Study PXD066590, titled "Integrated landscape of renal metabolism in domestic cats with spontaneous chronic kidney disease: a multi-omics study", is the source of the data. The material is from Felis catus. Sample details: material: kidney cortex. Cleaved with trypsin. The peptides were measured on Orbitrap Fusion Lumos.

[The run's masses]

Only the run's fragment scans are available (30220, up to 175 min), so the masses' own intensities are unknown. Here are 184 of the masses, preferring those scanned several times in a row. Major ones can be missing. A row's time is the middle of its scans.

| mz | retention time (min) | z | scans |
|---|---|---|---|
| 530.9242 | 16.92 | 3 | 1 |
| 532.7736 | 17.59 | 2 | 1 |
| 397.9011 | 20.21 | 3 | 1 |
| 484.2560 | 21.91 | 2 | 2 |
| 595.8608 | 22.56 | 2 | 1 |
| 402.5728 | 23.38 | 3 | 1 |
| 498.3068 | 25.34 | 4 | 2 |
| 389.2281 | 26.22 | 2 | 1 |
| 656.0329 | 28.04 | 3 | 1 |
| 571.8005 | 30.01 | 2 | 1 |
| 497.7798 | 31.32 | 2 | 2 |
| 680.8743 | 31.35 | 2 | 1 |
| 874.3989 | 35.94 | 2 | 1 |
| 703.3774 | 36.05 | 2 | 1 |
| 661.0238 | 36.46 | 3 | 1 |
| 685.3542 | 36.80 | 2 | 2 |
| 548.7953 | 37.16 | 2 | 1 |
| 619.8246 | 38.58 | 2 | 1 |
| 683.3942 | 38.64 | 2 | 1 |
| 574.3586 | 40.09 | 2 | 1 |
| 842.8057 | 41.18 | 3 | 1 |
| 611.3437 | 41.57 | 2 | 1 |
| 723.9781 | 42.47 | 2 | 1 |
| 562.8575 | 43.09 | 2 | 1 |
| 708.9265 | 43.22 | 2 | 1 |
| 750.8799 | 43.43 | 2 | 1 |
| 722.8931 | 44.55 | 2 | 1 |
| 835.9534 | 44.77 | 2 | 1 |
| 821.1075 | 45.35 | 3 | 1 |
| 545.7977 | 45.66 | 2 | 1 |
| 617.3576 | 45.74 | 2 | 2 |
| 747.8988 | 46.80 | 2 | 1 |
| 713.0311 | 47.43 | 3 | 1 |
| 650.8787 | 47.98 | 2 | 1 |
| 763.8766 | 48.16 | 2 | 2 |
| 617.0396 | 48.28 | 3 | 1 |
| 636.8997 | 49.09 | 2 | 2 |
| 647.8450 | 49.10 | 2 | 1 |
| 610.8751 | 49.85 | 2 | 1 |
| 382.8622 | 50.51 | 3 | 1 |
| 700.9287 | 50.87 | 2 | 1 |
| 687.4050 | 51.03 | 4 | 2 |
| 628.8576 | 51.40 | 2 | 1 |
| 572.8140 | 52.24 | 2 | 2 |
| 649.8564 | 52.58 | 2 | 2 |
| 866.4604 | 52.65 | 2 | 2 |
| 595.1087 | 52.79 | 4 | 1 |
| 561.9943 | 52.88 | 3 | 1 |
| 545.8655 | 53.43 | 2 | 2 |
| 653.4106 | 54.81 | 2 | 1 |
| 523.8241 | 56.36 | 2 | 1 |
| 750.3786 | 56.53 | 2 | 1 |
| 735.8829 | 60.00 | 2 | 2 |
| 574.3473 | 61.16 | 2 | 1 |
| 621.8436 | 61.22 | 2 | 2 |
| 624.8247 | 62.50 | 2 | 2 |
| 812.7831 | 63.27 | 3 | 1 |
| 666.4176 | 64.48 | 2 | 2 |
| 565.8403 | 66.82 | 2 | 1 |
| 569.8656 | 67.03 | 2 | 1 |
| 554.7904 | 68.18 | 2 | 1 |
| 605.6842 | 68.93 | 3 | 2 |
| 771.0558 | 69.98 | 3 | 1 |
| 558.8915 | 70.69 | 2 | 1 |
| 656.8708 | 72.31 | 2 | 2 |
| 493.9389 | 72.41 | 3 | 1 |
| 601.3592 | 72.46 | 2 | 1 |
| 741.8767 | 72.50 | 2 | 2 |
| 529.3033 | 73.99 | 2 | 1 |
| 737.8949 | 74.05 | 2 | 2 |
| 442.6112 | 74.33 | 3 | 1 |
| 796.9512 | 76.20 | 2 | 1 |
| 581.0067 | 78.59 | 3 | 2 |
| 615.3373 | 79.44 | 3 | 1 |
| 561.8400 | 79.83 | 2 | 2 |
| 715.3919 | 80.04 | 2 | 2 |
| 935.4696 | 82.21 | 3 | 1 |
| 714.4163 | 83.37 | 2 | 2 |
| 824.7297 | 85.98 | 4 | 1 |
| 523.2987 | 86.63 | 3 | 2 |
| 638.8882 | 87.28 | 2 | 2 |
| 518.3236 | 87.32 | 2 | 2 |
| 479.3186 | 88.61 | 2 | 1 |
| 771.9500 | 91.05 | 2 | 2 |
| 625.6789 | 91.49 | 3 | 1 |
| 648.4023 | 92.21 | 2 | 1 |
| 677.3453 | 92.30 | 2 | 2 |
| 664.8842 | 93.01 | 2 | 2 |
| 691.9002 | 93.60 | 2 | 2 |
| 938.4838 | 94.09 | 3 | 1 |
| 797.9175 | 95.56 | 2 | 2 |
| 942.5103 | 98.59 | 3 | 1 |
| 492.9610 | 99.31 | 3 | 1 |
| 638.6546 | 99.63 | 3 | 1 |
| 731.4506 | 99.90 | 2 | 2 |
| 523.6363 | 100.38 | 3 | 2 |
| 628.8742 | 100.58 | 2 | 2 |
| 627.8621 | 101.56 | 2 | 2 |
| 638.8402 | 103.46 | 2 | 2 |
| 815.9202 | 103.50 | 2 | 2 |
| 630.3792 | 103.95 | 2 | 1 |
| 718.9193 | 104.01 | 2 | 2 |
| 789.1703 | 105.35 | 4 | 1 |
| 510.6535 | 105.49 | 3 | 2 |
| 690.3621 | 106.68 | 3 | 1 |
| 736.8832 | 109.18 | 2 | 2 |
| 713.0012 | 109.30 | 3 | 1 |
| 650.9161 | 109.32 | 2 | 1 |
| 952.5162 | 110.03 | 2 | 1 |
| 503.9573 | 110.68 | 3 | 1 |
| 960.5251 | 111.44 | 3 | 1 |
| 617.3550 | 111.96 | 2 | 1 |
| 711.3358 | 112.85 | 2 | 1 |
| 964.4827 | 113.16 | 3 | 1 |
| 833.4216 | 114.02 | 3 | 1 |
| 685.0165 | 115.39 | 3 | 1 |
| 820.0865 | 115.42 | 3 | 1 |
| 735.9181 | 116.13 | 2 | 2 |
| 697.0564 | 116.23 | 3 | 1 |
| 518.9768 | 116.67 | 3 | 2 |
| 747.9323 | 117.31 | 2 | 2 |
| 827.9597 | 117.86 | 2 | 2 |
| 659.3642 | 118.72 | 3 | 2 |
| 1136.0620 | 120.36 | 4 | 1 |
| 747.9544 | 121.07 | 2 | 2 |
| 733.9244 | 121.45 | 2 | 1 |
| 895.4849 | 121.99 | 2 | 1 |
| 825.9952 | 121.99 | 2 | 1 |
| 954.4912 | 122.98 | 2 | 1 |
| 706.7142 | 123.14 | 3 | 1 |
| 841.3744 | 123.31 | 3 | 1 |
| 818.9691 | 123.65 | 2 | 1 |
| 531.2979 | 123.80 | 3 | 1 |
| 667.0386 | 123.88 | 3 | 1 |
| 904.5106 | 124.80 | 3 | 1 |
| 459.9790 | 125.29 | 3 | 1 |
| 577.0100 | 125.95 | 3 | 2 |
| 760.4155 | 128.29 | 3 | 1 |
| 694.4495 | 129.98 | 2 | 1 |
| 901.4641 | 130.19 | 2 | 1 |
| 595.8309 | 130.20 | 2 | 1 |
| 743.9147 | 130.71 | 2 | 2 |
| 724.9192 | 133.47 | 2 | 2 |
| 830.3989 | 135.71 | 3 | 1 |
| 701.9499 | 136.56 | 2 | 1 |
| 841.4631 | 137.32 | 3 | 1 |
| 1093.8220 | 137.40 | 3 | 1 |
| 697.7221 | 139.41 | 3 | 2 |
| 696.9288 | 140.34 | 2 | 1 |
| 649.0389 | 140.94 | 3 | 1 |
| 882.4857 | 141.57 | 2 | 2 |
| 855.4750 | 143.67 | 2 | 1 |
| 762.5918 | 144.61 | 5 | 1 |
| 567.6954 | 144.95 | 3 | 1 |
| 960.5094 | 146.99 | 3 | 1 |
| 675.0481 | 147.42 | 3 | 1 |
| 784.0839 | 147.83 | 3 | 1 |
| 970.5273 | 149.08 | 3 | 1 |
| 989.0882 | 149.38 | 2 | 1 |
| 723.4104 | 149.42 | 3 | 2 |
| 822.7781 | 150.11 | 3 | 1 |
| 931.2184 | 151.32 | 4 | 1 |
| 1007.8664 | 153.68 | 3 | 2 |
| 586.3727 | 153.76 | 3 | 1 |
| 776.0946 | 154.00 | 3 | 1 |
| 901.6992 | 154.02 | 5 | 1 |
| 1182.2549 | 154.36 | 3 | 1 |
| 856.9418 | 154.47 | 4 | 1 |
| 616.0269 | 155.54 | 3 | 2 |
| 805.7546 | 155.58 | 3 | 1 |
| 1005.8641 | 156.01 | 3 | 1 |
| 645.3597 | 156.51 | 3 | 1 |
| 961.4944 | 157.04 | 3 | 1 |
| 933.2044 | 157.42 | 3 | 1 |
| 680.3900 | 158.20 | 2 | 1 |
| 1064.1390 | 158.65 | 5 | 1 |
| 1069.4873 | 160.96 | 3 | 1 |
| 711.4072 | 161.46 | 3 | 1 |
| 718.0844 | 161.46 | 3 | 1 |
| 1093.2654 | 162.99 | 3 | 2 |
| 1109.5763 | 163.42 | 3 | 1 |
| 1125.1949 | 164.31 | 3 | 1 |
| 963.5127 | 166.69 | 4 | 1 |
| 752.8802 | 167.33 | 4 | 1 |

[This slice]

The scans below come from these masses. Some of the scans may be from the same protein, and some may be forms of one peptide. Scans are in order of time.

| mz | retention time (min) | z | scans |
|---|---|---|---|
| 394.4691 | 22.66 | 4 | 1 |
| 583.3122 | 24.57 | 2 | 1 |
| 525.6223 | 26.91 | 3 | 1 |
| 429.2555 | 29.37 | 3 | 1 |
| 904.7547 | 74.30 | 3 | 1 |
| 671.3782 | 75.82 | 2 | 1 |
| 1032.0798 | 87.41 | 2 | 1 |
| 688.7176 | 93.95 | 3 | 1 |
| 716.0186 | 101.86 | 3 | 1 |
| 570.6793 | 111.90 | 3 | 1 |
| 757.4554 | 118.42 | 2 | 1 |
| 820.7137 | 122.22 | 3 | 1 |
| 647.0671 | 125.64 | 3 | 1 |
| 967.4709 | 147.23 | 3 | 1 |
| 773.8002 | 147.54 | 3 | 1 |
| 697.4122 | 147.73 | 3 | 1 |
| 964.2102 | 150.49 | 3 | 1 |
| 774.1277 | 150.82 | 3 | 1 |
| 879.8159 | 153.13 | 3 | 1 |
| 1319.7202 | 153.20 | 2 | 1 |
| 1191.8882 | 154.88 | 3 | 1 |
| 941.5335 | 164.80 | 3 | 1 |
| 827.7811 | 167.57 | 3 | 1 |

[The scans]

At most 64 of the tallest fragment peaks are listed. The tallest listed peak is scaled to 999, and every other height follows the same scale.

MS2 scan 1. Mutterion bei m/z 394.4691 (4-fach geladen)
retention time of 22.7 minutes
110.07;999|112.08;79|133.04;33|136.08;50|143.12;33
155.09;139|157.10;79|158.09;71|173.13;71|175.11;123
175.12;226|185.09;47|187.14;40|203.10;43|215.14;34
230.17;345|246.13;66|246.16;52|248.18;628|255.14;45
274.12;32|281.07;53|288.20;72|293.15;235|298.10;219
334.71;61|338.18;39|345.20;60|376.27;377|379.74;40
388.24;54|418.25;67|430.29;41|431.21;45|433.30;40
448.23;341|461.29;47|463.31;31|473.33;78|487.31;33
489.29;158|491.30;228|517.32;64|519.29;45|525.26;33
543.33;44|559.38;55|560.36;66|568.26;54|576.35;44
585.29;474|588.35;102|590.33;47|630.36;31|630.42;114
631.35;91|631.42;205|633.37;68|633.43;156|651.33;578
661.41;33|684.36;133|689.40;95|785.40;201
Fragment ions: {"175.12": "y1 +R", "288.20": "y2 +L", "448.23": "y3 +C[Carbamidomethyl]", "585.29": "y4 +H", "293.15": "y4^2", "684.36": "y5 +V", "785.40": "y6 +T", "158.09": "y1-17", "431.21": "y3-17", "568.26": "y4-17", "338.18": "int. TVH", "110.07": "H immonium", "133.04": "C(cam) immonium", "230.17": "cleaved tag"}
Likeliest peptide: [TMT6plex]-TTTSAVTVHC[Carbamidomethyl]LR
Match probability: 0.99

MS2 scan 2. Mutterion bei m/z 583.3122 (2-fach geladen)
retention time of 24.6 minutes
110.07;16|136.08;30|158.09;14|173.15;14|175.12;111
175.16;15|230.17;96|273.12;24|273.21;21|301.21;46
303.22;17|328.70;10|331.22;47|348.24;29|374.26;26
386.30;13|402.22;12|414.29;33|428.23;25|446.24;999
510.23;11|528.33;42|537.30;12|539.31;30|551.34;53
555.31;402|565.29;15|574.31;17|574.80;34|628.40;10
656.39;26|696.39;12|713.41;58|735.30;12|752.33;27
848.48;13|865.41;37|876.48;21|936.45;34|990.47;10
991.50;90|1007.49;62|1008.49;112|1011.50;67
Fragment ions: {"175.12": "y1 +R", "510.23": "y4 +GYD", "752.33": "y6 +NQ", "865.41": "y7 +I", "301.21": "b1 +[TMT6plex]-A", "414.29": "b2 +I", "528.33": "b3 +N", "656.39": "b4 +Q", "713.41": "b5 +G", "876.48": "b6 +Y", "991.50": "b7 +D", "158.09": "y1-17", "273.12": "y2-17", "735.30": "y6-17", "696.39": "b5-17", "273.21": "a1", "386.30": "a2", "628.40": "a4", "848.48": "a6", "574.31": "p-18^2", "574.80": "p-17^2", "136.08": "Y immonium", "230.17": "cleaved tag"}
Likeliest peptide: [TMT6plex]-AINQGYDR
Match probability: 0.99

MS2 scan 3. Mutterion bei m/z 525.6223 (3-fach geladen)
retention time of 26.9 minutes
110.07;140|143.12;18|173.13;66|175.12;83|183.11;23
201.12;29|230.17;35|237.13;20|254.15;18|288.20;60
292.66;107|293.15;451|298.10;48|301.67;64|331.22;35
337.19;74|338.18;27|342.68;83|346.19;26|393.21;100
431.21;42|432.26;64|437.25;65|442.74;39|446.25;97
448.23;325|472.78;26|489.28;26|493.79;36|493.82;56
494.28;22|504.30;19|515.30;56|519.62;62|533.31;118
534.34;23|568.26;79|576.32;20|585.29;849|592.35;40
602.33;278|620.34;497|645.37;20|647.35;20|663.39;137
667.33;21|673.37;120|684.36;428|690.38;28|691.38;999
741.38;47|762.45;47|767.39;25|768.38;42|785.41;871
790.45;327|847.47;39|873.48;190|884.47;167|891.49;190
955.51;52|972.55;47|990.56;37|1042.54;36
The same neutral mass as scan 1, in a different charge state, but 4 min later. Shared peaks include scan 1's y1, y2, y3, y4, y4^2, y5 and y6.
Fragment ions: {"175.12": "y1 +R", "288.20": "y2 +L", "448.23": "y3 +C[Carbamidomethyl]", "585.29": "y4 +H", "293.15": "y4^2", "684.36": "y5 +V", "342.68": "y5^2", "785.41": "y6 +T", "393.21": "y6^2", "884.47": "y7 +V", "442.74": "y7^2", "955.51": "y8 +A", "1042.54": "y9 +S", "331.22": "b1 +[TMT6plex]-T", "432.26": "b2 +T", "533.31": "b3 +T", "620.34": "b4 +S", "691.38": "b5 +A", "790.45": "b6 +V", "891.49": "b7 +T", "990.56": "b8 +V", "431.21": "y3-17", "568.26": "y4-17", "667.33": "y5-17", "767.39": "y6-18", "768.38": "y6-17", "515.30": "b3-18", "602.33": "b4-18", "673.37": "b5-18", "873.48": "b7-18", "972.55": "b8-18", "592.35": "a4", "663.39": "a5", "762.45": "a6", "519.62": "p-18^3", "173.13": "int. VT-28", "183.11": "int. VT-18", "201.12": "int. VT", "237.13": "int. VH", "298.10": "int. HC[Carbamidomethyl]", "338.18": "int. TVH", "437.25": "int. VTVH", "110.07": "H immonium", "230.17": "cleaved tag"}
Likeliest peptide: [TMT6plex]-TTTSAVTVHC[Carbamidomethyl]LR
Match probability: 0.99

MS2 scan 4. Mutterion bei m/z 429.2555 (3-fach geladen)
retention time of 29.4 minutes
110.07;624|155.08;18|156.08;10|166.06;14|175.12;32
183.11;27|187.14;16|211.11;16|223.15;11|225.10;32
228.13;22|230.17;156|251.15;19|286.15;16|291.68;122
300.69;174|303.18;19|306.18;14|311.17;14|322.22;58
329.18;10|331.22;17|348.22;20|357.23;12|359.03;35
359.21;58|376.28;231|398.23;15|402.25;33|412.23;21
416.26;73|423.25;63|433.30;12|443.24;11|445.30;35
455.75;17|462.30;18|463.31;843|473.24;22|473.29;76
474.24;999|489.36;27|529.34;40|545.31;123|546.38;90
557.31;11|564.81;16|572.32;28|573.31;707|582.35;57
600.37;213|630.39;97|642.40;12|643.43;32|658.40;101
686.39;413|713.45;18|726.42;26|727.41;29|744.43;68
Fragment ions: {"376.28": "y1 +K[TMT6plex]", "463.31": "y2 +S", "600.37": "y3 +H", "300.69": "y3^2", "713.45": "y4 +L", "357.23": "y4^2", "359.21": "b1 +[TMT6plex]-E", "474.24": "b2 +D", "573.31": "b3 +V", "686.39": "b4 +L", "412.23": "b5^2 +H", "455.75": "b6^2 +S", "445.30": "y2-18", "223.15": "y2-18^2", "582.35": "y3-18", "291.68": "y3-18^2", "348.22": "y4-18^2", "331.22": "a1", "545.31": "a3", "658.40": "a4", "423.25": "p-18^3", "225.10": "int. HS", "251.15": "int. LH", "110.07": "H immonium", "230.17": "cleaved tag"}
Likeliest peptide: [TMT6plex]-EDVLHSK[TMT6plex]
Match probability: 0.99

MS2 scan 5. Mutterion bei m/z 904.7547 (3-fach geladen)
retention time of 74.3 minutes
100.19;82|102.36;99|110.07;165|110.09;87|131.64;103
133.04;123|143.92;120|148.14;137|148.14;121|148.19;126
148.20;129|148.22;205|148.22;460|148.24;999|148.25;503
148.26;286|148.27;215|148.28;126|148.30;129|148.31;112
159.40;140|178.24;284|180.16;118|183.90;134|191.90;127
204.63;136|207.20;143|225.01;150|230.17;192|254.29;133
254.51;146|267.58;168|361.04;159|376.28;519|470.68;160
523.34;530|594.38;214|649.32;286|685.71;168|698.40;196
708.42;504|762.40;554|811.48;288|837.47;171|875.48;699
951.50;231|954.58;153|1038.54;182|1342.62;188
Fragment ions: {"376.28": "y1 +K[TMT6plex]", "523.34": "y2 +F", "594.38": "y3 +A", "708.42": "y4 +N", "837.47": "y5 +E", "951.50": "y6 +N", "1038.54": "y7 +S", "1342.62": "y10 +GSC[Carbamidomethyl]", "649.32": "b4", "762.40": "b5 +L", "875.48": "b6 +I", "698.40": "b5-64", "811.48": "b6-64", "133.04": "C(cam) immonium", "230.17": "cleaved tag"}
Likeliest peptide: [TMT6plex]-GM[Oxidation]SQLITM[Oxidation]SC[Carbamidomethyl]GSC[Carbamidomethyl]SNENAFK[TMT6plex]
Match probability: 0.99

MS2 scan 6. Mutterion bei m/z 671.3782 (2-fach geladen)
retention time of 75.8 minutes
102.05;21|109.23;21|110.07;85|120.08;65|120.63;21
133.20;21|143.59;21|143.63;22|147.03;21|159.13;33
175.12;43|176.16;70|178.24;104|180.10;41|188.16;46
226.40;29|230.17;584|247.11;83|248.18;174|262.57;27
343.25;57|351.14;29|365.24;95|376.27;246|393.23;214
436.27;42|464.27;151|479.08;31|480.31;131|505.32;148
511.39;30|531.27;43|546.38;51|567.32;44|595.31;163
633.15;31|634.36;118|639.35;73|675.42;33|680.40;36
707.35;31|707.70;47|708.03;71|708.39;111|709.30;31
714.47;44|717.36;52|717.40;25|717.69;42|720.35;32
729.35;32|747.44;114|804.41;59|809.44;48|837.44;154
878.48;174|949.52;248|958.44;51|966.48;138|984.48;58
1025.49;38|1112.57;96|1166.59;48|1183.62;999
Fragment ions: {"376.27": "y1 +K[TMT6plex]", "505.32": "y2 +E", "634.36": "y3 +E", "747.44": "y4 +L", "878.48": "y5 +M", "949.52": "y6 +A", "393.23": "b1 +[TMT6plex]-Y", "464.27": "b2 +A", "595.31": "b3 +M", "708.39": "b4 +L", "837.44": "b5 +E", "966.48": "b6 +E", "365.24": "a1", "436.27": "a2", "567.32": "a3", "680.40": "a4", "809.44": "a5", "102.05": "E immonium", "230.17": "cleaved tag"}
Likeliest peptide: [TMT6plex]-YAMLEEK[TMT6plex]
Match probability: 0.99

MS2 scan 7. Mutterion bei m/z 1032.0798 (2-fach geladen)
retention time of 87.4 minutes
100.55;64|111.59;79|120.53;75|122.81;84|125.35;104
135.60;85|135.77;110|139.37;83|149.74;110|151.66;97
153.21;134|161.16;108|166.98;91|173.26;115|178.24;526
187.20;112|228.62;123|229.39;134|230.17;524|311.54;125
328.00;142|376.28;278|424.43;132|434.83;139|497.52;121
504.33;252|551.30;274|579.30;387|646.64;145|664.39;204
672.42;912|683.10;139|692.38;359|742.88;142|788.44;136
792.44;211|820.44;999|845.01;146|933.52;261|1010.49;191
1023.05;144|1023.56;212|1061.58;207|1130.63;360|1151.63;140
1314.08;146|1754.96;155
Fragment ions: {"376.28": "y1 +K[TMT6plex]", "504.33": "y2 +Q", "672.42": "y4 +PA", "1130.63": "y9", "579.30": "b3 +[TMT6plex]-EGY", "692.38": "b4 +L", "820.44": "b5 +Q", "933.52": "b6 +I", "1061.58": "b8 +GA", "551.30": "a3", "664.39": "a4", "792.44": "a5", "1023.56": "p-17^2", "230.17": "cleaved tag"}
Likeliest peptide: [TMT6plex]-EGYLQIGATTQPAQK[TMT6plex]
Match probability: 0.99

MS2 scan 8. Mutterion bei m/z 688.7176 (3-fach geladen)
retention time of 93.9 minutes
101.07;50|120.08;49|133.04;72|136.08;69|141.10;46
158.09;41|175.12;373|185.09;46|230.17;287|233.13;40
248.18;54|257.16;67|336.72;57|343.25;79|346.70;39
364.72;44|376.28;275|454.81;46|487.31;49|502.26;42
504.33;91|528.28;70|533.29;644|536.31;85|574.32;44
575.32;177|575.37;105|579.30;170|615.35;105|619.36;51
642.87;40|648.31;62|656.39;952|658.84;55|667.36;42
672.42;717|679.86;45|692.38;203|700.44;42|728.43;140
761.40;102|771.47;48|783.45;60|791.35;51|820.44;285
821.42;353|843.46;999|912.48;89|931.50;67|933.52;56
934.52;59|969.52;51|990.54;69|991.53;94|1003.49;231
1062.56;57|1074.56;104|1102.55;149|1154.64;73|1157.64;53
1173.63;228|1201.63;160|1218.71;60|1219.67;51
Relative to scan 7, the neutral mass is about 0.99 Da heavier. The peaks in common include that scan's b3, b4, y1, y2 and y4. Shifted by that mass: scan 7's b5 to 821.42, b8 to 1062.56.
Fragment ions: {"376.28": "y1 +K[TMT6plex]", "504.33": "y2 +Q", "575.37": "y3 +A", "672.42": "y4 +P", "336.72": "y4^2", "579.30": "b3 +[TMT6plex]-EGY", "692.38": "b4 +L", "821.42": "b5 +Q[Deamidated]", "991.53": "b7 +IG", "1062.56": "b8 +A", "487.31": "y2-17", "783.45": "y5-17", "101.07": "Q immonium", "136.08": "Y immonium", "230.17": "cleaved tag"}
Likeliest peptide: [TMT6plex]-EGYLQ[Deamidated]IGATTQPAQK[TMT6plex]
Match probability: 0.85
Could also be: [TMT6plex]-EGYLQIGATTQ[Deamidated]PAQK[TMT6plex] 0.10
Localization is not certain.

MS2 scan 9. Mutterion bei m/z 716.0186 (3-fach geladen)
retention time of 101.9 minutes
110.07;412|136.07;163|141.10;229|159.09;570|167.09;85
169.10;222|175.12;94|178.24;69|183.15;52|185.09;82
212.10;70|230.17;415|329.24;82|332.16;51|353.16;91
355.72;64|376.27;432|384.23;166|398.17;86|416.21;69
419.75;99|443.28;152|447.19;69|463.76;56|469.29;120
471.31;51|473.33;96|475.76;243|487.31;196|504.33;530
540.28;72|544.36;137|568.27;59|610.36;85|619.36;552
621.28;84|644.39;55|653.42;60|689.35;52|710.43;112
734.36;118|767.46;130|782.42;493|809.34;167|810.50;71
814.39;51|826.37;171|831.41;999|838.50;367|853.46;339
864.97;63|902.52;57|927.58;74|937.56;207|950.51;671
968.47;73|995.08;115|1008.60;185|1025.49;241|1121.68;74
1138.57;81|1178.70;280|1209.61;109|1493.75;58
Fragment ions: {"376.27": "y1 +K[TMT6plex]", "504.33": "y2 +Q", "619.36": "y3 +D", "782.42": "y4 +Y", "853.46": "y5 +A", "950.51": "y6 +P", "475.76": "y6^2", "826.37": "b9", "487.31": "y2-17", "809.34": "b9-17", "332.16": "int. PAY", "398.17": "int. PNGE", "447.19": "int. PAYD", "568.27": "int. PNGEGL", "136.07": "Y immonium", "159.09": "W immonium", "230.17": "cleaved tag"}
Likeliest peptide: SGNPNGEGLPSWPAYDQK[TMT6plex]
Match probability: 0.90

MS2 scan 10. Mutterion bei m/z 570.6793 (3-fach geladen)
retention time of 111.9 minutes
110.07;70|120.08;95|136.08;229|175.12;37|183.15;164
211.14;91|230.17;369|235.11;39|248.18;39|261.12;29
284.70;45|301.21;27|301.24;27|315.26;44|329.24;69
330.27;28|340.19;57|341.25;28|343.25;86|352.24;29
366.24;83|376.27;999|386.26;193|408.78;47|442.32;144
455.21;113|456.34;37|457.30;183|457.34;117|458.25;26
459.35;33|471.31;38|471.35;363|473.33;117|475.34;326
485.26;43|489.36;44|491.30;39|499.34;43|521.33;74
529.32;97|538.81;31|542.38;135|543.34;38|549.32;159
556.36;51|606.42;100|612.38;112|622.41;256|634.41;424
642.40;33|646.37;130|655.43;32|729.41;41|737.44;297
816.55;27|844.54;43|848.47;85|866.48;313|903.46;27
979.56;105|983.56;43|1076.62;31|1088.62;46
Fragment ions: {"376.27": "y1 +K[TMT6plex]", "475.34": "y2 +V", "622.41": "y3 +F", "737.44": "y4 +D", "866.48": "y5 +E", "979.56": "y6 +L", "1076.62": "y7 +P", "538.81": "y7^2", "471.35": "b2 +LK[TMT6plex]", "634.41": "b3 +Y", "366.24": "b4^2 +P", "844.54": "b5 +L", "1088.62": "b7 +ED", "848.47": "y5-18", "606.42": "a3", "816.55": "a5", "183.15": "int. PL-28", "211.14": "int. PL", "261.12": "int. YP", "340.19": "int. PLE", "455.21": "int. PLED", "521.33": "int. K[TMT6plex]Y", "120.08": "F immonium", "136.08": "Y immonium", "230.17": "cleaved tag"}
Likeliest peptide: LK[TMT6plex]YPLEDFVK[TMT6plex]
Match probability: 0.99

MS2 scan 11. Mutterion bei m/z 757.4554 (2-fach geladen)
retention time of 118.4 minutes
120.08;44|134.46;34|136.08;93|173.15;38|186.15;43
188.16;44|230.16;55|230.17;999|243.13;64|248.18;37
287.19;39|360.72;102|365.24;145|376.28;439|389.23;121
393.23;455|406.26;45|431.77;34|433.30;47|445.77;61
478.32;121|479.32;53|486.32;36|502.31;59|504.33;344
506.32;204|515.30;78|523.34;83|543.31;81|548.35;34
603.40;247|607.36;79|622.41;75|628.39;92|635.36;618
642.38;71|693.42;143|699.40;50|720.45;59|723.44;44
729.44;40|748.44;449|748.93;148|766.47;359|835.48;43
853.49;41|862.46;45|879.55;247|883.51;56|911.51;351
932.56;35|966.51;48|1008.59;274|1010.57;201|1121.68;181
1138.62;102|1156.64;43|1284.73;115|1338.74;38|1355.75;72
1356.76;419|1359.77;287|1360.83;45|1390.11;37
Fragment ions: {"376.28": "y1 +K[TMT6plex]", "504.33": "y2 +Q", "603.40": "y3 +V", "766.47": "y4 +Y", "879.55": "y5 +I", "1008.59": "y6 +E", "1121.68": "y7 +I", "393.23": "b1 +[TMT6plex]-Y", "506.32": "b2 +I", "635.36": "b3 +E", "748.44": "b4 +I", "911.51": "b5 +Y", "1010.57": "b6 +V", "431.77": "y5-17^2", "365.24": "a1", "478.32": "a2", "607.36": "a3", "720.45": "a4", "883.51": "a5", "243.13": "int. IE", "136.08": "Y immonium", "230.17": "cleaved tag"}
Likeliest peptide: [TMT6plex]-YIEIYVQK[TMT6plex]
Match probability: 0.99

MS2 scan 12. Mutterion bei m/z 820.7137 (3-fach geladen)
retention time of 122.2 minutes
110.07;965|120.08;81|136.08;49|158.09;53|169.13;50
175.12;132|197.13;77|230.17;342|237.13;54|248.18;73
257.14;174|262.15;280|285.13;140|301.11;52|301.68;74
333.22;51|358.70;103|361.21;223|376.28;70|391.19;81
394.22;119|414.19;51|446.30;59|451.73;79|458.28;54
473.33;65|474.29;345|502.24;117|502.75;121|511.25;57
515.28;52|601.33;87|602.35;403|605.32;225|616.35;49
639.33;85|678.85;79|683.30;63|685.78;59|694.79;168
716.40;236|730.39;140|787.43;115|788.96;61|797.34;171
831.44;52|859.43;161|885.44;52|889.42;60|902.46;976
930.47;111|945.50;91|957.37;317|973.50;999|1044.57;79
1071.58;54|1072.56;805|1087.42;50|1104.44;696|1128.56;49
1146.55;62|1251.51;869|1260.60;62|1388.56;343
Fragment ions: {"175.12": "y1 +R", "262.15": "y2 +S", "391.19": "y3 +E", "683.30": "y5 +YE", "797.34": "y6 +N", "957.37": "y7 +C[Carbamidomethyl]", "1104.44": "y8 +F", "1251.51": "y9 +F", "1388.56": "y10 +H", "694.79": "y10^2", "361.21": "b1 +[TMT6plex]-M", "474.29": "b2 +I", "602.35": "b3 +Q", "716.40": "b4 +N", "787.43": "b5 +A", "902.46": "b6 +D", "973.50": "b7 +A", "1072.56": "b8 +V", "605.32": "b9^2 +H", "678.85": "b10^2 +F", "889.42": "b13^2 +FC[Carbamidomethyl]N", "158.09": "y1-17", "1087.42": "y8-17", "685.78": "y10-18^2", "885.44": "b6-17", "333.22": "a1", "446.30": "a2", "945.50": "a7", "1044.57": "a8", "237.13": "int. VH", "257.14": "int. HF-28", "285.13": "int. HF", "301.11": "int. NAD", "110.07": "H immonium", "120.08": "F immonium", "136.08": "Y immonium", "230.17": "cleaved tag"}
Likeliest peptide: [TMT6plex]-MIQNADAVHFFC[Carbamidomethyl]NYEESR
Match probability: 0.99

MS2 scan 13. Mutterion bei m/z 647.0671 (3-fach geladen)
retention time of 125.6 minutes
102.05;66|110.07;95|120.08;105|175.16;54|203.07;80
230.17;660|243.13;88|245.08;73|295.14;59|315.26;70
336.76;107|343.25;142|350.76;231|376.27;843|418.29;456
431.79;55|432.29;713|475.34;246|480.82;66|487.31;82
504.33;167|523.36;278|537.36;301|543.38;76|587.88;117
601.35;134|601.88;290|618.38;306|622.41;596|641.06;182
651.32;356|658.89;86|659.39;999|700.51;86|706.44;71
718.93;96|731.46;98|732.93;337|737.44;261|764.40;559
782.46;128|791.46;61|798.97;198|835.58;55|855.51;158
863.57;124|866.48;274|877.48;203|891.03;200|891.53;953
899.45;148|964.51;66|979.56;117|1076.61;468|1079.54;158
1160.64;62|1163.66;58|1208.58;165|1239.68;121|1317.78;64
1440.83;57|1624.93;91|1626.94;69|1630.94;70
Against scan 10, this peptide measures about 229.16 Da heavier. Recurring here: scan 10's y1, y2, y3, y4, y5, y6 and y7. Moved by the same mass, divided by the ion's charge: that scan's b2 to 700.51, b3 to 863.57, b4^2 to 480.82, b7 to 1317.78.
Fragment ions: {"376.27": "y1 +K[TMT6plex]", "475.34": "y2 +V", "622.41": "y3 +F", "737.44": "y4 +D", "866.48": "y5 +E", "979.56": "y6 +L", "1076.61": "y7 +P", "1239.68": "y8 +Y", "798.97": "y9^2 +K[TMT6plex]", "343.25": "b1 +[TMT6plex]-L", "700.51": "b2 +K[TMT6plex]", "350.76": "b2^2", "863.57": "b3 +Y", "432.29": "b3^2", "480.82": "b4^2 +P", "537.36": "b5^2 +L", "601.88": "b6^2 +E", "1317.78": "b7 +D", "659.39": "b7^2", "732.93": "b8^2 +F", "782.46": "b9^2 +V", "315.26": "a1", "835.58": "a3", "641.06": "p-18^3", "243.13": "int. LE", "245.08": "int. ED", "102.05": "E immonium", "120.08": "F immonium", "230.17": "cleaved tag"}
Likeliest peptide: [TMT6plex]-LK[TMT6plex]YPLEDFVK[TMT6plex]
Match probability: 0.99
Probably mixed in: [TMT6plex]-EYELLSDELNQK[TMT6plex]/3 at m/z 647.02, with y2 504.33, y3 618.38, b3 651.32, y4 731.46, b4 764.40, b5 877.48, b6 964.51, b7 1079.54, b8 1208.58

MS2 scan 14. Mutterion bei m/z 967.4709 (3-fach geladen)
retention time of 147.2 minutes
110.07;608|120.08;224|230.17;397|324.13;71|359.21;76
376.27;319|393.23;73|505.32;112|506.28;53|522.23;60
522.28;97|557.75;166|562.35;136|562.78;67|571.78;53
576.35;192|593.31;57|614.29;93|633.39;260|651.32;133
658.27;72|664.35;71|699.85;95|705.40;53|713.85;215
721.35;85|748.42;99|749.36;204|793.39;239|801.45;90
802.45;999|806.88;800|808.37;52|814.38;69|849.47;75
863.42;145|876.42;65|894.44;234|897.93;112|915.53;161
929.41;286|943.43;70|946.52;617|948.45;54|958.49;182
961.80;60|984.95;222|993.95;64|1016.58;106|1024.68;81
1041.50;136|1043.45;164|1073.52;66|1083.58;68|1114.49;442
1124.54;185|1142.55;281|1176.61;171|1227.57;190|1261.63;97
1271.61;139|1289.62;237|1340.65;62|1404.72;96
Fragment ions: {"376.27": "y1 +K[TMT6plex]", "562.35": "y2 +W", "633.39": "y3 +A", "748.42": "y4 +D", "849.47": "y5 +T", "946.52": "y6 +P", "1083.58": "y7 +H", "393.23": "b1 +[TMT6plex]-Y", "522.28": "b2 +E", "651.32": "b3 +E", "814.38": "b4 +Y", "929.41": "b5 +D", "1043.45": "b6 +N", "1114.49": "b7 +A", "1227.57": "b8 +I", "1340.65": "b9 +I", "721.35": "y10-18^2", "110.07": "H immonium", "230.17": "cleaved tag"}
Likeliest peptide: [TMT6plex]-YEEYDNAIITMMNHPTDAWK[TMT6plex]
Match probability: 0.99
Probably mixed in: [TMT6plex]-EFSAETFTFHADLC[Carbamidomethyl]TLPEAEK[TMT6plex]/3 at m/z 967.82, with y2 505.32, b2 506.28, y3 576.35, b3 593.31, b4 664.35, y4 705.40, b5 793.39, y5 802.45, b6 894.44, y6 915.53, y7 1016.58, b7 1041.50, b8 1142.55, y8 1176.61, b9 1289.62, y10 1404.72

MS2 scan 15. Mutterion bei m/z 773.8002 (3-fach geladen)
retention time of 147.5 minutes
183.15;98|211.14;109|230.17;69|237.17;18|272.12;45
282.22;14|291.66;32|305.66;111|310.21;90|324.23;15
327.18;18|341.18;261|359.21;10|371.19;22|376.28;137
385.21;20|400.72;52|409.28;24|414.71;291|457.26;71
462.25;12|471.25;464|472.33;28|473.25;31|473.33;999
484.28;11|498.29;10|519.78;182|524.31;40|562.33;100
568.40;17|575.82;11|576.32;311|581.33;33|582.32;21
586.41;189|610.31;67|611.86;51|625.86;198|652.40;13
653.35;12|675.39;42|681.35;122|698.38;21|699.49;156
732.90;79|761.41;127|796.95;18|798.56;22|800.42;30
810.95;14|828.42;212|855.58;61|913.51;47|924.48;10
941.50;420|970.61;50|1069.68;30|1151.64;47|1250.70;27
Fragment ions: {"376.28": "y1 +K[TMT6plex]", "473.33": "y2 +P", "237.17": "y2^2", "586.41": "y3 +L", "699.49": "y4 +L", "798.56": "y5 +V", "855.58": "y6 +G", "970.61": "y7 +D", "1069.68": "y8 +V", "359.21": "b1 +[TMT6plex]-E", "473.25": "b2 +N", "610.31": "b3 +H", "305.66": "b3^2", "681.35": "b4 +A", "341.18": "b4^2", "828.42": "b5 +F", "414.71": "b5^2", "941.50": "b6 +L", "471.25": "b6^2", "519.78": "b7^2 +P", "1151.64": "b8 +I", "576.32": "b8^2", "1250.70": "b9 +V", "625.86": "b9^2", "675.39": "b10^2 +V", "732.90": "b11^2 +D", "761.41": "b12^2 +G", "810.95": "b13^2 +V", "568.40": "y3-18", "924.48": "b6-17", "462.25": "b6-18^2", "582.32": "a3", "653.35": "a4", "800.42": "a5", "913.51": "a6", "183.15": "int. LP-28", "211.14": "int. LP", "272.12": "int. VDG", "310.21": "int. PIV", "324.23": "int. LPI", "371.19": "int. VVDG", "385.21": "int. DGVL", "409.28": "int. PIVV", "524.31": "int. PIVVD", "581.33": "int. PIVVDG", "230.17": "cleaved tag"}
Likeliest peptide: [TMT6plex]-ENHAFLPIVVDGVLLPK[TMT6plex]
Match probability: 0.99

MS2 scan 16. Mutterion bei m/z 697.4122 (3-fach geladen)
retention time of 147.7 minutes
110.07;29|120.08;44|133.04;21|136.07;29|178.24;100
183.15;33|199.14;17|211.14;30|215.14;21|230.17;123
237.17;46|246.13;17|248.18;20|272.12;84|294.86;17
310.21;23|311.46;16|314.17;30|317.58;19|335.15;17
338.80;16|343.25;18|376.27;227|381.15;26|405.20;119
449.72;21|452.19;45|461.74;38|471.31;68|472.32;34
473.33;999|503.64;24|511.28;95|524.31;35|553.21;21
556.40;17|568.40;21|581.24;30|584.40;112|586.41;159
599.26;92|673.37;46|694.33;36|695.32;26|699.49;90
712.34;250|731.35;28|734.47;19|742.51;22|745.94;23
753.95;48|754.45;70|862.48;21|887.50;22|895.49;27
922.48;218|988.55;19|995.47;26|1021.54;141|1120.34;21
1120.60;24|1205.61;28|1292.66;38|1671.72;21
Compared with scan 15, the neutral mass is about 229.16 Da lighter. Recurring here: scan 15's y1, y2, y2^2, y3 and y4. Shifted by that mass, divided by the ion's charge: scan 15's b3 to 381.15, b4 to 452.19, b5 to 599.26, b6 to 712.34, b7^2 to 405.20.
Fragment ions: {"376.27": "y1 +K[TMT6plex]", "473.33": "y2 +P", "237.17": "y2^2", "586.41": "y3 +L", "699.49": "y4 +L", "381.15": "b3 +ENH", "452.19": "b4 +A", "599.26": "b5 +F", "712.34": "b6 +L", "405.20": "b7^2 +P", "922.48": "b8 +I", "461.74": "b8^2", "1021.54": "b9 +V", "511.28": "b9^2", "1120.60": "b10 +V", "1292.66": "b12 +DG", "568.40": "y3-18", "581.24": "b5-18", "694.33": "b6-18", "695.32": "b6-17", "183.15": "int. LP-28", "199.14": "int. VV", "211.14": "int. LP", "272.12": "int. VDG", "310.21": "int. PIV", "314.17": "int. VVD", "524.31": "int. PIVVD", "110.07": "H immonium", "120.08": "F immonium", "230.17": "cleaved tag"}
Likeliest peptide: ENHAFLPIVVDGVLLPK[TMT6plex]
Match probability: 0.99

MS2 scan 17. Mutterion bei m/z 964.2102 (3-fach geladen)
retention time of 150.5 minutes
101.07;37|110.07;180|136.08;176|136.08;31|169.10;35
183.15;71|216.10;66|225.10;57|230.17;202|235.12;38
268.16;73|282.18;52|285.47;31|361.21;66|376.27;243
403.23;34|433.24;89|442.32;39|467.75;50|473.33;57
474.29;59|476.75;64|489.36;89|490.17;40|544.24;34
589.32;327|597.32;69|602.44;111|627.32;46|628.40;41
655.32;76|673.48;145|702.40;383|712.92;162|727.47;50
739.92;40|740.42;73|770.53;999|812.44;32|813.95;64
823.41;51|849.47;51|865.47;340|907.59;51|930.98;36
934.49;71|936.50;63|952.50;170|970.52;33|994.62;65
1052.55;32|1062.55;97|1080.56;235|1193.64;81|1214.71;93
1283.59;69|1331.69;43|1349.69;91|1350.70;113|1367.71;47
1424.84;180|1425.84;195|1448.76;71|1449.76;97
Fragment ions: {"376.27": "y1 +K[TMT6plex]", "489.36": "y2 +L", "602.44": "y3 +L", "673.48": "y4 +A", "770.53": "y5 +P", "907.59": "y6 +H", "994.62": "y7 +S", "1214.71": "y9 +GY", "1424.84": "y11 +PI", "712.92": "y11^2", "361.21": "b1 +[TMT6plex]-M", "474.29": "b2 +L", "589.32": "b3 +D", "702.40": "b4 +L", "865.47": "b5 +Y", "952.50": "b6 +S", "1080.56": "b7 +Q", "1193.64": "b8 +I", "1367.71": "b10 +SS", "934.49": "b6-18", "1062.55": "b7-18", "1349.69": "b10-18", "1448.76": "b11-18", "1449.76": "b11-17", "169.10": "int. PA", "216.10": "int. SQ", "225.10": "int. SH", "235.12": "int. HP", "268.16": "int. PIG", "282.18": "int. PAL", "655.32": "int. PIGYSH", "101.07": "Q immonium", "110.07": "H immonium", "136.08": "Y immonium", "230.17": "cleaved tag", "1350.70": "b10-18+i", "1425.84": "y11+i"}
Likeliest peptide: [TMT6plex]-MLDLYSQISSVPIGYSHPALLK[TMT6plex]
Match probability: 0.99

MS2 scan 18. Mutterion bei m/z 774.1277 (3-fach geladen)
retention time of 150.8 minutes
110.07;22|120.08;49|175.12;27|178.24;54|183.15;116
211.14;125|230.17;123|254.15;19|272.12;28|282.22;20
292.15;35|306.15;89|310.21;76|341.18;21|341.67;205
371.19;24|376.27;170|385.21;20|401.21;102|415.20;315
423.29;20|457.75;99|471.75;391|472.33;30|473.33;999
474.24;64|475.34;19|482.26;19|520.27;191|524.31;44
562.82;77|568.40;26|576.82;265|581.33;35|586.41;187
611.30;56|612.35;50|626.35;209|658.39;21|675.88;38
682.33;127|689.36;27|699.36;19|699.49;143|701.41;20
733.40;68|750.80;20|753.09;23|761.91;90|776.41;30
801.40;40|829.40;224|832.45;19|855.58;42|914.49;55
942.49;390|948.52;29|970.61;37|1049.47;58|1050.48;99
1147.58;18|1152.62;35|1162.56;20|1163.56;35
Relative to scan 15, the neutral mass is about 0.98 Da heavier. The peaks in common include that scan's y1, y2, y3, y4, y6 and y7. Shifted by that mass, divided by the ion's charge: that scan's b2 to 474.24, b3 to 611.30, b3^2 to 306.15, b4 to 682.33, b4^2 to 341.67.
Fragment ions: {"376.27": "y1 +K[TMT6plex]", "473.33": "y2 +P", "586.41": "y3 +L", "699.49": "y4 +L", "855.58": "y6 +GV", "970.61": "y7 +D", "474.24": "b2 +[TMT6plex]-EN[Deamidated]", "611.30": "b3 +H", "306.15": "b3^2", "682.33": "b4 +A", "341.67": "b4^2", "829.40": "b5 +F", "415.20": "b5^2", "942.49": "b6 +L", "471.75": "b6^2", "520.27": "b7^2 +P", "1152.62": "b8 +I", "576.82": "b8^2", "626.35": "b9^2 +V", "675.88": "b10^2 +V", "733.40": "b11^2 +D", "761.91": "b12^2 +G", "568.40": "y3-18", "801.40": "a5", "914.49": "a6", "183.15": "int. LP-28", "211.14": "int. LP", "272.12": "int. VDG", "310.21": "int. PIV", "371.19": "int. VVDG", "385.21": "int. DGVL", "423.29": "int. LPIV", "524.31": "int. PIVVD", "581.33": "int. PIVVDG", "110.07": "H immonium", "120.08": "F immonium", "230.17": "cleaved tag"}
Likeliest peptide: [TMT6plex]-EN[Deamidated]HAFLPIVVDGVLLPK[TMT6plex]
Match probability: 0.95

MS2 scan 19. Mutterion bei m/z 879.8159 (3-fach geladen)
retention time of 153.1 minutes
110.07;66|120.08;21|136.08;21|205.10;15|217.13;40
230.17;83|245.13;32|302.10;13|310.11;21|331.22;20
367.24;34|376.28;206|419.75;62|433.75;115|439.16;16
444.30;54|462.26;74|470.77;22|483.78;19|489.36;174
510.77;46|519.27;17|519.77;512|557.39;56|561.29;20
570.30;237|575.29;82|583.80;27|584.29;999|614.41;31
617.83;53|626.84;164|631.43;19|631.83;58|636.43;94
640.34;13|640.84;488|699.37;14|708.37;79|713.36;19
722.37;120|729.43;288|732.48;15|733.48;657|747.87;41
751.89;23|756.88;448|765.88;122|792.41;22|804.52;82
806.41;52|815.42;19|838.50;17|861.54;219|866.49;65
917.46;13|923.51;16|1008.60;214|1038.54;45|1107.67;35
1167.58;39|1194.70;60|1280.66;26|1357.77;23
Fragment ions: {"376.28": "y1 +K[TMT6plex]", "489.36": "y2 +L", "636.43": "y3 +F", "733.48": "y4 +P", "367.24": "y4^2", "804.52": "y5 +A", "861.54": "y6 +G", "1008.60": "y7 +F", "1107.67": "y8 +V", "1194.70": "y9 +S", "1357.77": "y10 +Y", "331.22": "b1 +[TMT6plex]-T", "444.30": "b2 +L", "557.39": "b3 +I", "614.41": "b4 +G", "729.43": "b5 +D", "866.49": "b6 +H", "433.75": "b6^2", "923.51": "b7 +G", "462.26": "b7^2", "1038.54": "b8 +D", "519.77": "b8^2", "1167.58": "b9 +E", "584.29": "b9^2", "1280.66": "b10 +L", "640.84": "b10^2", "722.37": "b11^2 +Y", "765.88": "b12^2 +S", "815.42": "b13^2 +V", "917.46": "b15^2 +FG", "510.77": "b8-18^2", "575.29": "b9-18^2", "631.83": "b10-18^2", "713.36": "b11-18^2", "756.88": "b12-18^2", "806.41": "b13-18^2", "838.50": "a6", "205.10": "int. FG", "217.13": "int. PF-28", "245.13": "int. PF", "302.10": "int. GDE", "310.11": "int. GDH", "439.16": "int. HGDE", "110.07": "H immonium", "120.08": "F immonium", "136.08": "Y immonium", "230.17": "cleaved tag"}
Likeliest peptide: [TMT6plex]-TLIGDHGDELYSVFGAPFLK[TMT6plex]
Match probability: 0.99

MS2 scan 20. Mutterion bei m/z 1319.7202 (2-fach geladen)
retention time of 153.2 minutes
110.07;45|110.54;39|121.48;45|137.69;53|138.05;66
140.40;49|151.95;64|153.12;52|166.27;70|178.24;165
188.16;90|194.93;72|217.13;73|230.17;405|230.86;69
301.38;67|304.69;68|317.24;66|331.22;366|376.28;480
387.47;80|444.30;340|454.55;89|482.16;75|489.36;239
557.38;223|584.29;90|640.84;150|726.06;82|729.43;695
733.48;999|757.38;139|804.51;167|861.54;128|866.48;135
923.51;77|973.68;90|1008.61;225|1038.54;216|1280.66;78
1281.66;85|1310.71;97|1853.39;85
Fragment ions: {"376.28": "y1 +K[TMT6plex]", "489.36": "y2 +L", "733.48": "y4 +PF", "804.51": "y5 +A", "861.54": "y6 +G", "1008.61": "y7 +F", "331.22": "b1 +[TMT6plex]-T", "444.30": "b2 +L", "557.38": "b3 +I", "729.43": "b5 +GD", "923.51": "b7 +HG", "1038.54": "b8 +D", "1280.66": "b10 +EL", "640.84": "b10^2", "1310.71": "p-17^2", "110.07": "H immonium", "230.17": "cleaved tag", "1281.66": "b10+i"}
Likeliest peptide: [TMT6plex]-TLIGDHGDELYSVFGAPFLK[TMT6plex] via the M+1 peak
Match probability: 0.99

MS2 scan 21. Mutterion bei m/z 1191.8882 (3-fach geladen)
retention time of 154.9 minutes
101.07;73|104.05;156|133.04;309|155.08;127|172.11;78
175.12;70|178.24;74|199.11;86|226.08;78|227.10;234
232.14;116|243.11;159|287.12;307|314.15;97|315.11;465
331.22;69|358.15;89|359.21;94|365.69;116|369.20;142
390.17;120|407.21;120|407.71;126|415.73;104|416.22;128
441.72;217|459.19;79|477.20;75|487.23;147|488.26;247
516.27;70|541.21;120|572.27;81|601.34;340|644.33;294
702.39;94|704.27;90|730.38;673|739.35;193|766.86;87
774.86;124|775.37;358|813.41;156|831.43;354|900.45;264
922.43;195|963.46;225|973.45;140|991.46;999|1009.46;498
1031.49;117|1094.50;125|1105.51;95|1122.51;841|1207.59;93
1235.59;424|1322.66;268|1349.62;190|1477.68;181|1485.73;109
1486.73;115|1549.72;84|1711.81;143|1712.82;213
Fragment ions: {"175.12": "y1 +R", "232.14": "y2 +G", "369.20": "y3 +H", "516.27": "y4 +F", "644.33": "y6 +GA", "775.37": "y7 +M", "922.43": "y8 +F", "1009.46": "y9 +S", "1322.66": "y12 +SIL", "1485.73": "y13 +Y", "1711.81": "y15 +PE", "359.21": "b1 +[TMT6plex]-E", "488.26": "b2 +E", "601.34": "b3 +L", "730.38": "b4 +E", "831.43": "b5 +T", "991.46": "b6 +C[Carbamidomethyl]", "1122.51": "b7 +M", "1235.59": "b8 +I", "1349.62": "b9 +N", "1477.68": "b10 +Q", "813.41": "b5-18", "973.45": "b6-18", "331.22": "a1", "702.39": "a4", "963.46": "a6", "1094.50": "a7", "1207.59": "a8", "155.08": "int. PG", "199.11": "int. PE-28", "227.10": "int. PE", "243.11": "int. NQ", "314.15": "int. NQA", "315.11": "int. PGC[Carbamidomethyl]", "390.17": "int. PEY", "477.20": "int. PEYS", "541.21": "int. PGC[Carbamidomethyl]PE", "704.27": "int. PGC[Carbamidomethyl]PEY", "101.07": "Q immonium", "104.05": "M immonium", "133.04": "C(cam) immonium", "1486.73": "y13+i", "1712.82": "y15+i"}
Likeliest peptide: [TMT6plex]-EELETC[Carbamidomethyl]MINQAPGC[Carbamidomethyl]PEYSILSFMGAFHGR
Match probability: 0.99

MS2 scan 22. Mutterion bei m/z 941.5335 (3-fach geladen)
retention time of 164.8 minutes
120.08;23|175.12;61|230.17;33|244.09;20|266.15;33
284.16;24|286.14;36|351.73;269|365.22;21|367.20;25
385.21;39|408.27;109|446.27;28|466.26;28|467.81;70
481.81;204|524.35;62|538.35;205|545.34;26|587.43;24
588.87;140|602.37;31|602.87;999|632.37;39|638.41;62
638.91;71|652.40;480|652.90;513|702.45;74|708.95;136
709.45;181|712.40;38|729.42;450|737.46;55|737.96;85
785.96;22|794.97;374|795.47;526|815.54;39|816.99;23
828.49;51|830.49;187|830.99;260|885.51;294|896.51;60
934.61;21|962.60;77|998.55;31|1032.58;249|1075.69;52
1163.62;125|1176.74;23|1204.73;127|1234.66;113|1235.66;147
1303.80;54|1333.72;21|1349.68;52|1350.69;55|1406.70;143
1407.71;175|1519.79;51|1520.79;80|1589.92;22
Fragment ions: {"175.12": "y1 +R", "446.27": "y4 +TVA", "545.34": "y5 +V", "632.37": "y6 +S", "729.42": "y7 +P", "365.22": "y7^2", "828.49": "y8 +V", "885.51": "y9 +G", "1032.58": "y10 +F", "1163.62": "y11 +M", "1234.66": "y12 +A", "1349.68": "y13 +D", "1406.70": "y14 +G", "1519.79": "y15 +L", "587.43": "b1 +[TMT6plex]-K[TMT6plex]", "702.45": "b2 +D", "351.73": "b2^2", "815.54": "b3 +L", "408.27": "b3^2", "962.60": "b4 +F", "481.81": "b4^2", "1075.69": "b5 +L", "538.35": "b5^2", "1204.73": "b6 +E", "602.87": "b6^2", "1303.80": "b7 +V", "652.40": "b7^2", "708.95": "b8^2 +L", "737.46": "b9^2 +G", "794.97": "b10^2 +D", "830.49": "b11^2 +A", "712.40": "y7-17", "785.96": "b10-18^2", "934.61": "a4", "1176.74": "a6", "244.09": "int. GDA", "266.15": "int. VPS-18", "284.16": "int. VPS", "286.14": "int. LGD", "385.21": "int. VLGD", "120.08": "F immonium", "230.17": "cleaved tag", "652.90": "b7^2+i", "709.45": "b8^2+i", "737.96": "b9^2+i", "795.47": "b10^2+i", "830.99": "b11^2+i", "1235.66": "y12+i", "1350.69": "y13+i", "1407.71": "y14+i", "1520.79": "y15+i"}
Likeliest peptide: [TMT6plex]-K[TMT6plex]DLFLEVLGDAMFGVPSVTVAR
Match probability: 0.99

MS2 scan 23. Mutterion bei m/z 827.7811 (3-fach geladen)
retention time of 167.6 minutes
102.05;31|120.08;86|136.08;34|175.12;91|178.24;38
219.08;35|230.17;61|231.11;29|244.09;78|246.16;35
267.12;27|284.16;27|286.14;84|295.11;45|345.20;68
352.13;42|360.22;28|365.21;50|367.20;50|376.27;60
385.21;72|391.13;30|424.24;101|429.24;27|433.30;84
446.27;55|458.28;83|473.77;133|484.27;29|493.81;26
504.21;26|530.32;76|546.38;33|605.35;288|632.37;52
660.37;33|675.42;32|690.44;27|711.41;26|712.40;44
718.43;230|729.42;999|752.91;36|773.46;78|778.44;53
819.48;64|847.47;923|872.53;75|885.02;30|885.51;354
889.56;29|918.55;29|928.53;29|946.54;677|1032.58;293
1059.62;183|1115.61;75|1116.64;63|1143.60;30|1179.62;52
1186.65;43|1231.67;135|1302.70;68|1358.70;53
Relative to scan 22, this peptide measures about 341.26 Da lighter. Shared peaks include scan 22's y1, y4, y6, y7, y7^2, y9 and y10.
Fragment ions: {"175.12": "y1 +R", "246.16": "y2 +A", "446.27": "y4 +TV", "632.37": "y6 +SV", "729.42": "y7 +P", "365.21": "y7^2", "885.51": "y9 +GV", "1032.58": "y10 +F", "1179.62": "y11 +M[Oxidation]", "345.20": "b1 +[TMT6plex]-D", "458.28": "b2 +L", "605.35": "b3 +F", "718.43": "b4 +L", "847.47": "b5 +E", "946.54": "b6 +V", "1059.62": "b7 +L", "1116.64": "b8 +G", "1231.67": "b9 +D", "1302.70": "b10 +A", "429.24": "y4-17", "711.41": "y7-18", "712.40": "y7-17", "1115.61": "y11-64", "1186.65": "y12-64", "1358.70": "y14-64", "928.53": "b6-18", "690.44": "a4", "819.48": "a5", "219.08": "int. AM[Oxidation]", "244.09": "int. GDA", "267.12": "int. M[Oxidation]F-28", "284.16": "int. VPS", "286.14": "int. LGD", "295.11": "int. M[Oxidation]F", "352.13": "int. M[Oxidation]FG", "385.21": "int. VLGD", "391.13": "int. GDAM[Oxidation]", "484.27": "int. PSVTV", "102.05": "E immonium", "120.08": "F immonium", "230.17": "cleaved tag"}
Likeliest peptide: [TMT6plex]-DLFLEVLGDAM[Oxidation]FGVPSVTVAR
Match probability: 0.99

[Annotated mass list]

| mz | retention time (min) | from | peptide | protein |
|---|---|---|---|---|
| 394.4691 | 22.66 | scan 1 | [TMT6plex]-TTTSAVTVHC[Carbamidomethyl]LR | CES-K1 |
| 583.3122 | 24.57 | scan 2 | [TMT6plex]-AINQGYDR | LRPAP1 |
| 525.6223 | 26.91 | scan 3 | [TMT6plex]-TTTSAVTVHC[Carbamidomethyl]LR | CES-K1 |
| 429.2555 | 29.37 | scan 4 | [TMT6plex]-EDVLHSK[TMT6plex] | LRPAP1 |
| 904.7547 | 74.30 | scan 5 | [TMT6plex]-GM[Oxidation]SQLITM[Oxidation]SC[Carbamidomethyl]GSC[Carbamidomethyl]SNENAFK[TMT6plex] | ABAT |
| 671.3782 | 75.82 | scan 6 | [TMT6plex]-YAMLEEK[TMT6plex] | LRPAP1 |
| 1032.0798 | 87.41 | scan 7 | [TMT6plex]-EGYLQIGATTQPAQK[TMT6plex] | CES-K1 |
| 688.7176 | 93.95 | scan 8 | [TMT6plex]-EGYLQ[Deamidated]IGATTQPAQK[TMT6plex] (site uncertain) | CES-K1 |
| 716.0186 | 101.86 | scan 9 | SGNPNGEGLPSWPAYDQK[TMT6plex] | CES-K1 |
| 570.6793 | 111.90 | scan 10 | LK[TMT6plex]YPLEDFVK[TMT6plex] | ABAT |
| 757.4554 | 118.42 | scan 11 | [TMT6plex]-YIEIYVQK[TMT6plex] | CLTC |
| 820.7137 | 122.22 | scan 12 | [TMT6plex]-MIQNADAVHFFC[Carbamidomethyl]NYEESR | ABAT |
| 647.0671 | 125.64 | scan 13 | [TMT6plex]-LK[TMT6plex]YPLEDFVK[TMT6plex] | ABAT |
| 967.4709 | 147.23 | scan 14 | [TMT6plex]-YEEYDNAIITMMNHPTDAWK[TMT6plex] | CLTC |
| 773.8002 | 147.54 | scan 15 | [TMT6plex]-ENHAFLPIVVDGVLLPK[TMT6plex] | CES-K1 |
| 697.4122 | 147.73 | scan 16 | ENHAFLPIVVDGVLLPK[TMT6plex] | CES-K1 |
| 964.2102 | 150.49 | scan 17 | [TMT6plex]-MLDLYSQISSVPIGYSHPALLK[TMT6plex] | ABAT |
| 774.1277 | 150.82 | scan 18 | [TMT6plex]-EN[Deamidated]HAFLPIVVDGVLLPK[TMT6plex] | CES-K1 |
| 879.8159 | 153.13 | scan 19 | [TMT6plex]-TLIGDHGDELYSVFGAPFLK[TMT6plex] | CES-K1 |
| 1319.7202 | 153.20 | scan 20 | [TMT6plex]-TLIGDHGDELYSVFGAPFLK[TMT6plex] via the M+1 peak | CES-K1 |
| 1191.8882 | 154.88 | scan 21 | [TMT6plex]-EELETC[Carbamidomethyl]MINQAPGC[Carbamidomethyl]PEYSILSFMGAFHGR | ABAT |
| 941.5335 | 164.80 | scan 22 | [TMT6plex]-K[TMT6plex]DLFLEVLGDAMFGVPSVTVAR | CES-K1 |
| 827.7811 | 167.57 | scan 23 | [TMT6plex]-DLFLEVLGDAM[Oxidation]FGVPSVTVAR | CES-K1 |

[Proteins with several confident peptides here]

- Scans 1, 3, 7, 8, 9, 15, 16, 18, 19, 20, 22 and 23: 7 peptides of Carboxylic ester hydrolase (CES-K1, Q766D7). These scans cover residues 276-287, 314-330, 413-434, 462-481 and 505-537 of its 566 residues.
- Scans 2, 4 and 6: 3 peptides of LDL receptor related protein associated protein 1 (LRPAP1, A0ABI7ZB08). These scans cover residues 369-375, 385-392 and 480-486 of its 513 residues.
- Scans 5, 10, 12, 13, 17 and 21: 5 peptides of 4-aminobutyrate aminotransferase, mitochondrial (ABAT, A0ABI7WQ92). These scans cover residues 64-81, 93-114, 154-173, 192-220 and 251-260 of its 500 residues.
- Scans 11 and 14: 2 peptides of Clathrin heavy chain (CLTC, A0ABI7Z5T9). These scans cover residues 799-806 and 1368-1387 of its 1682 residues.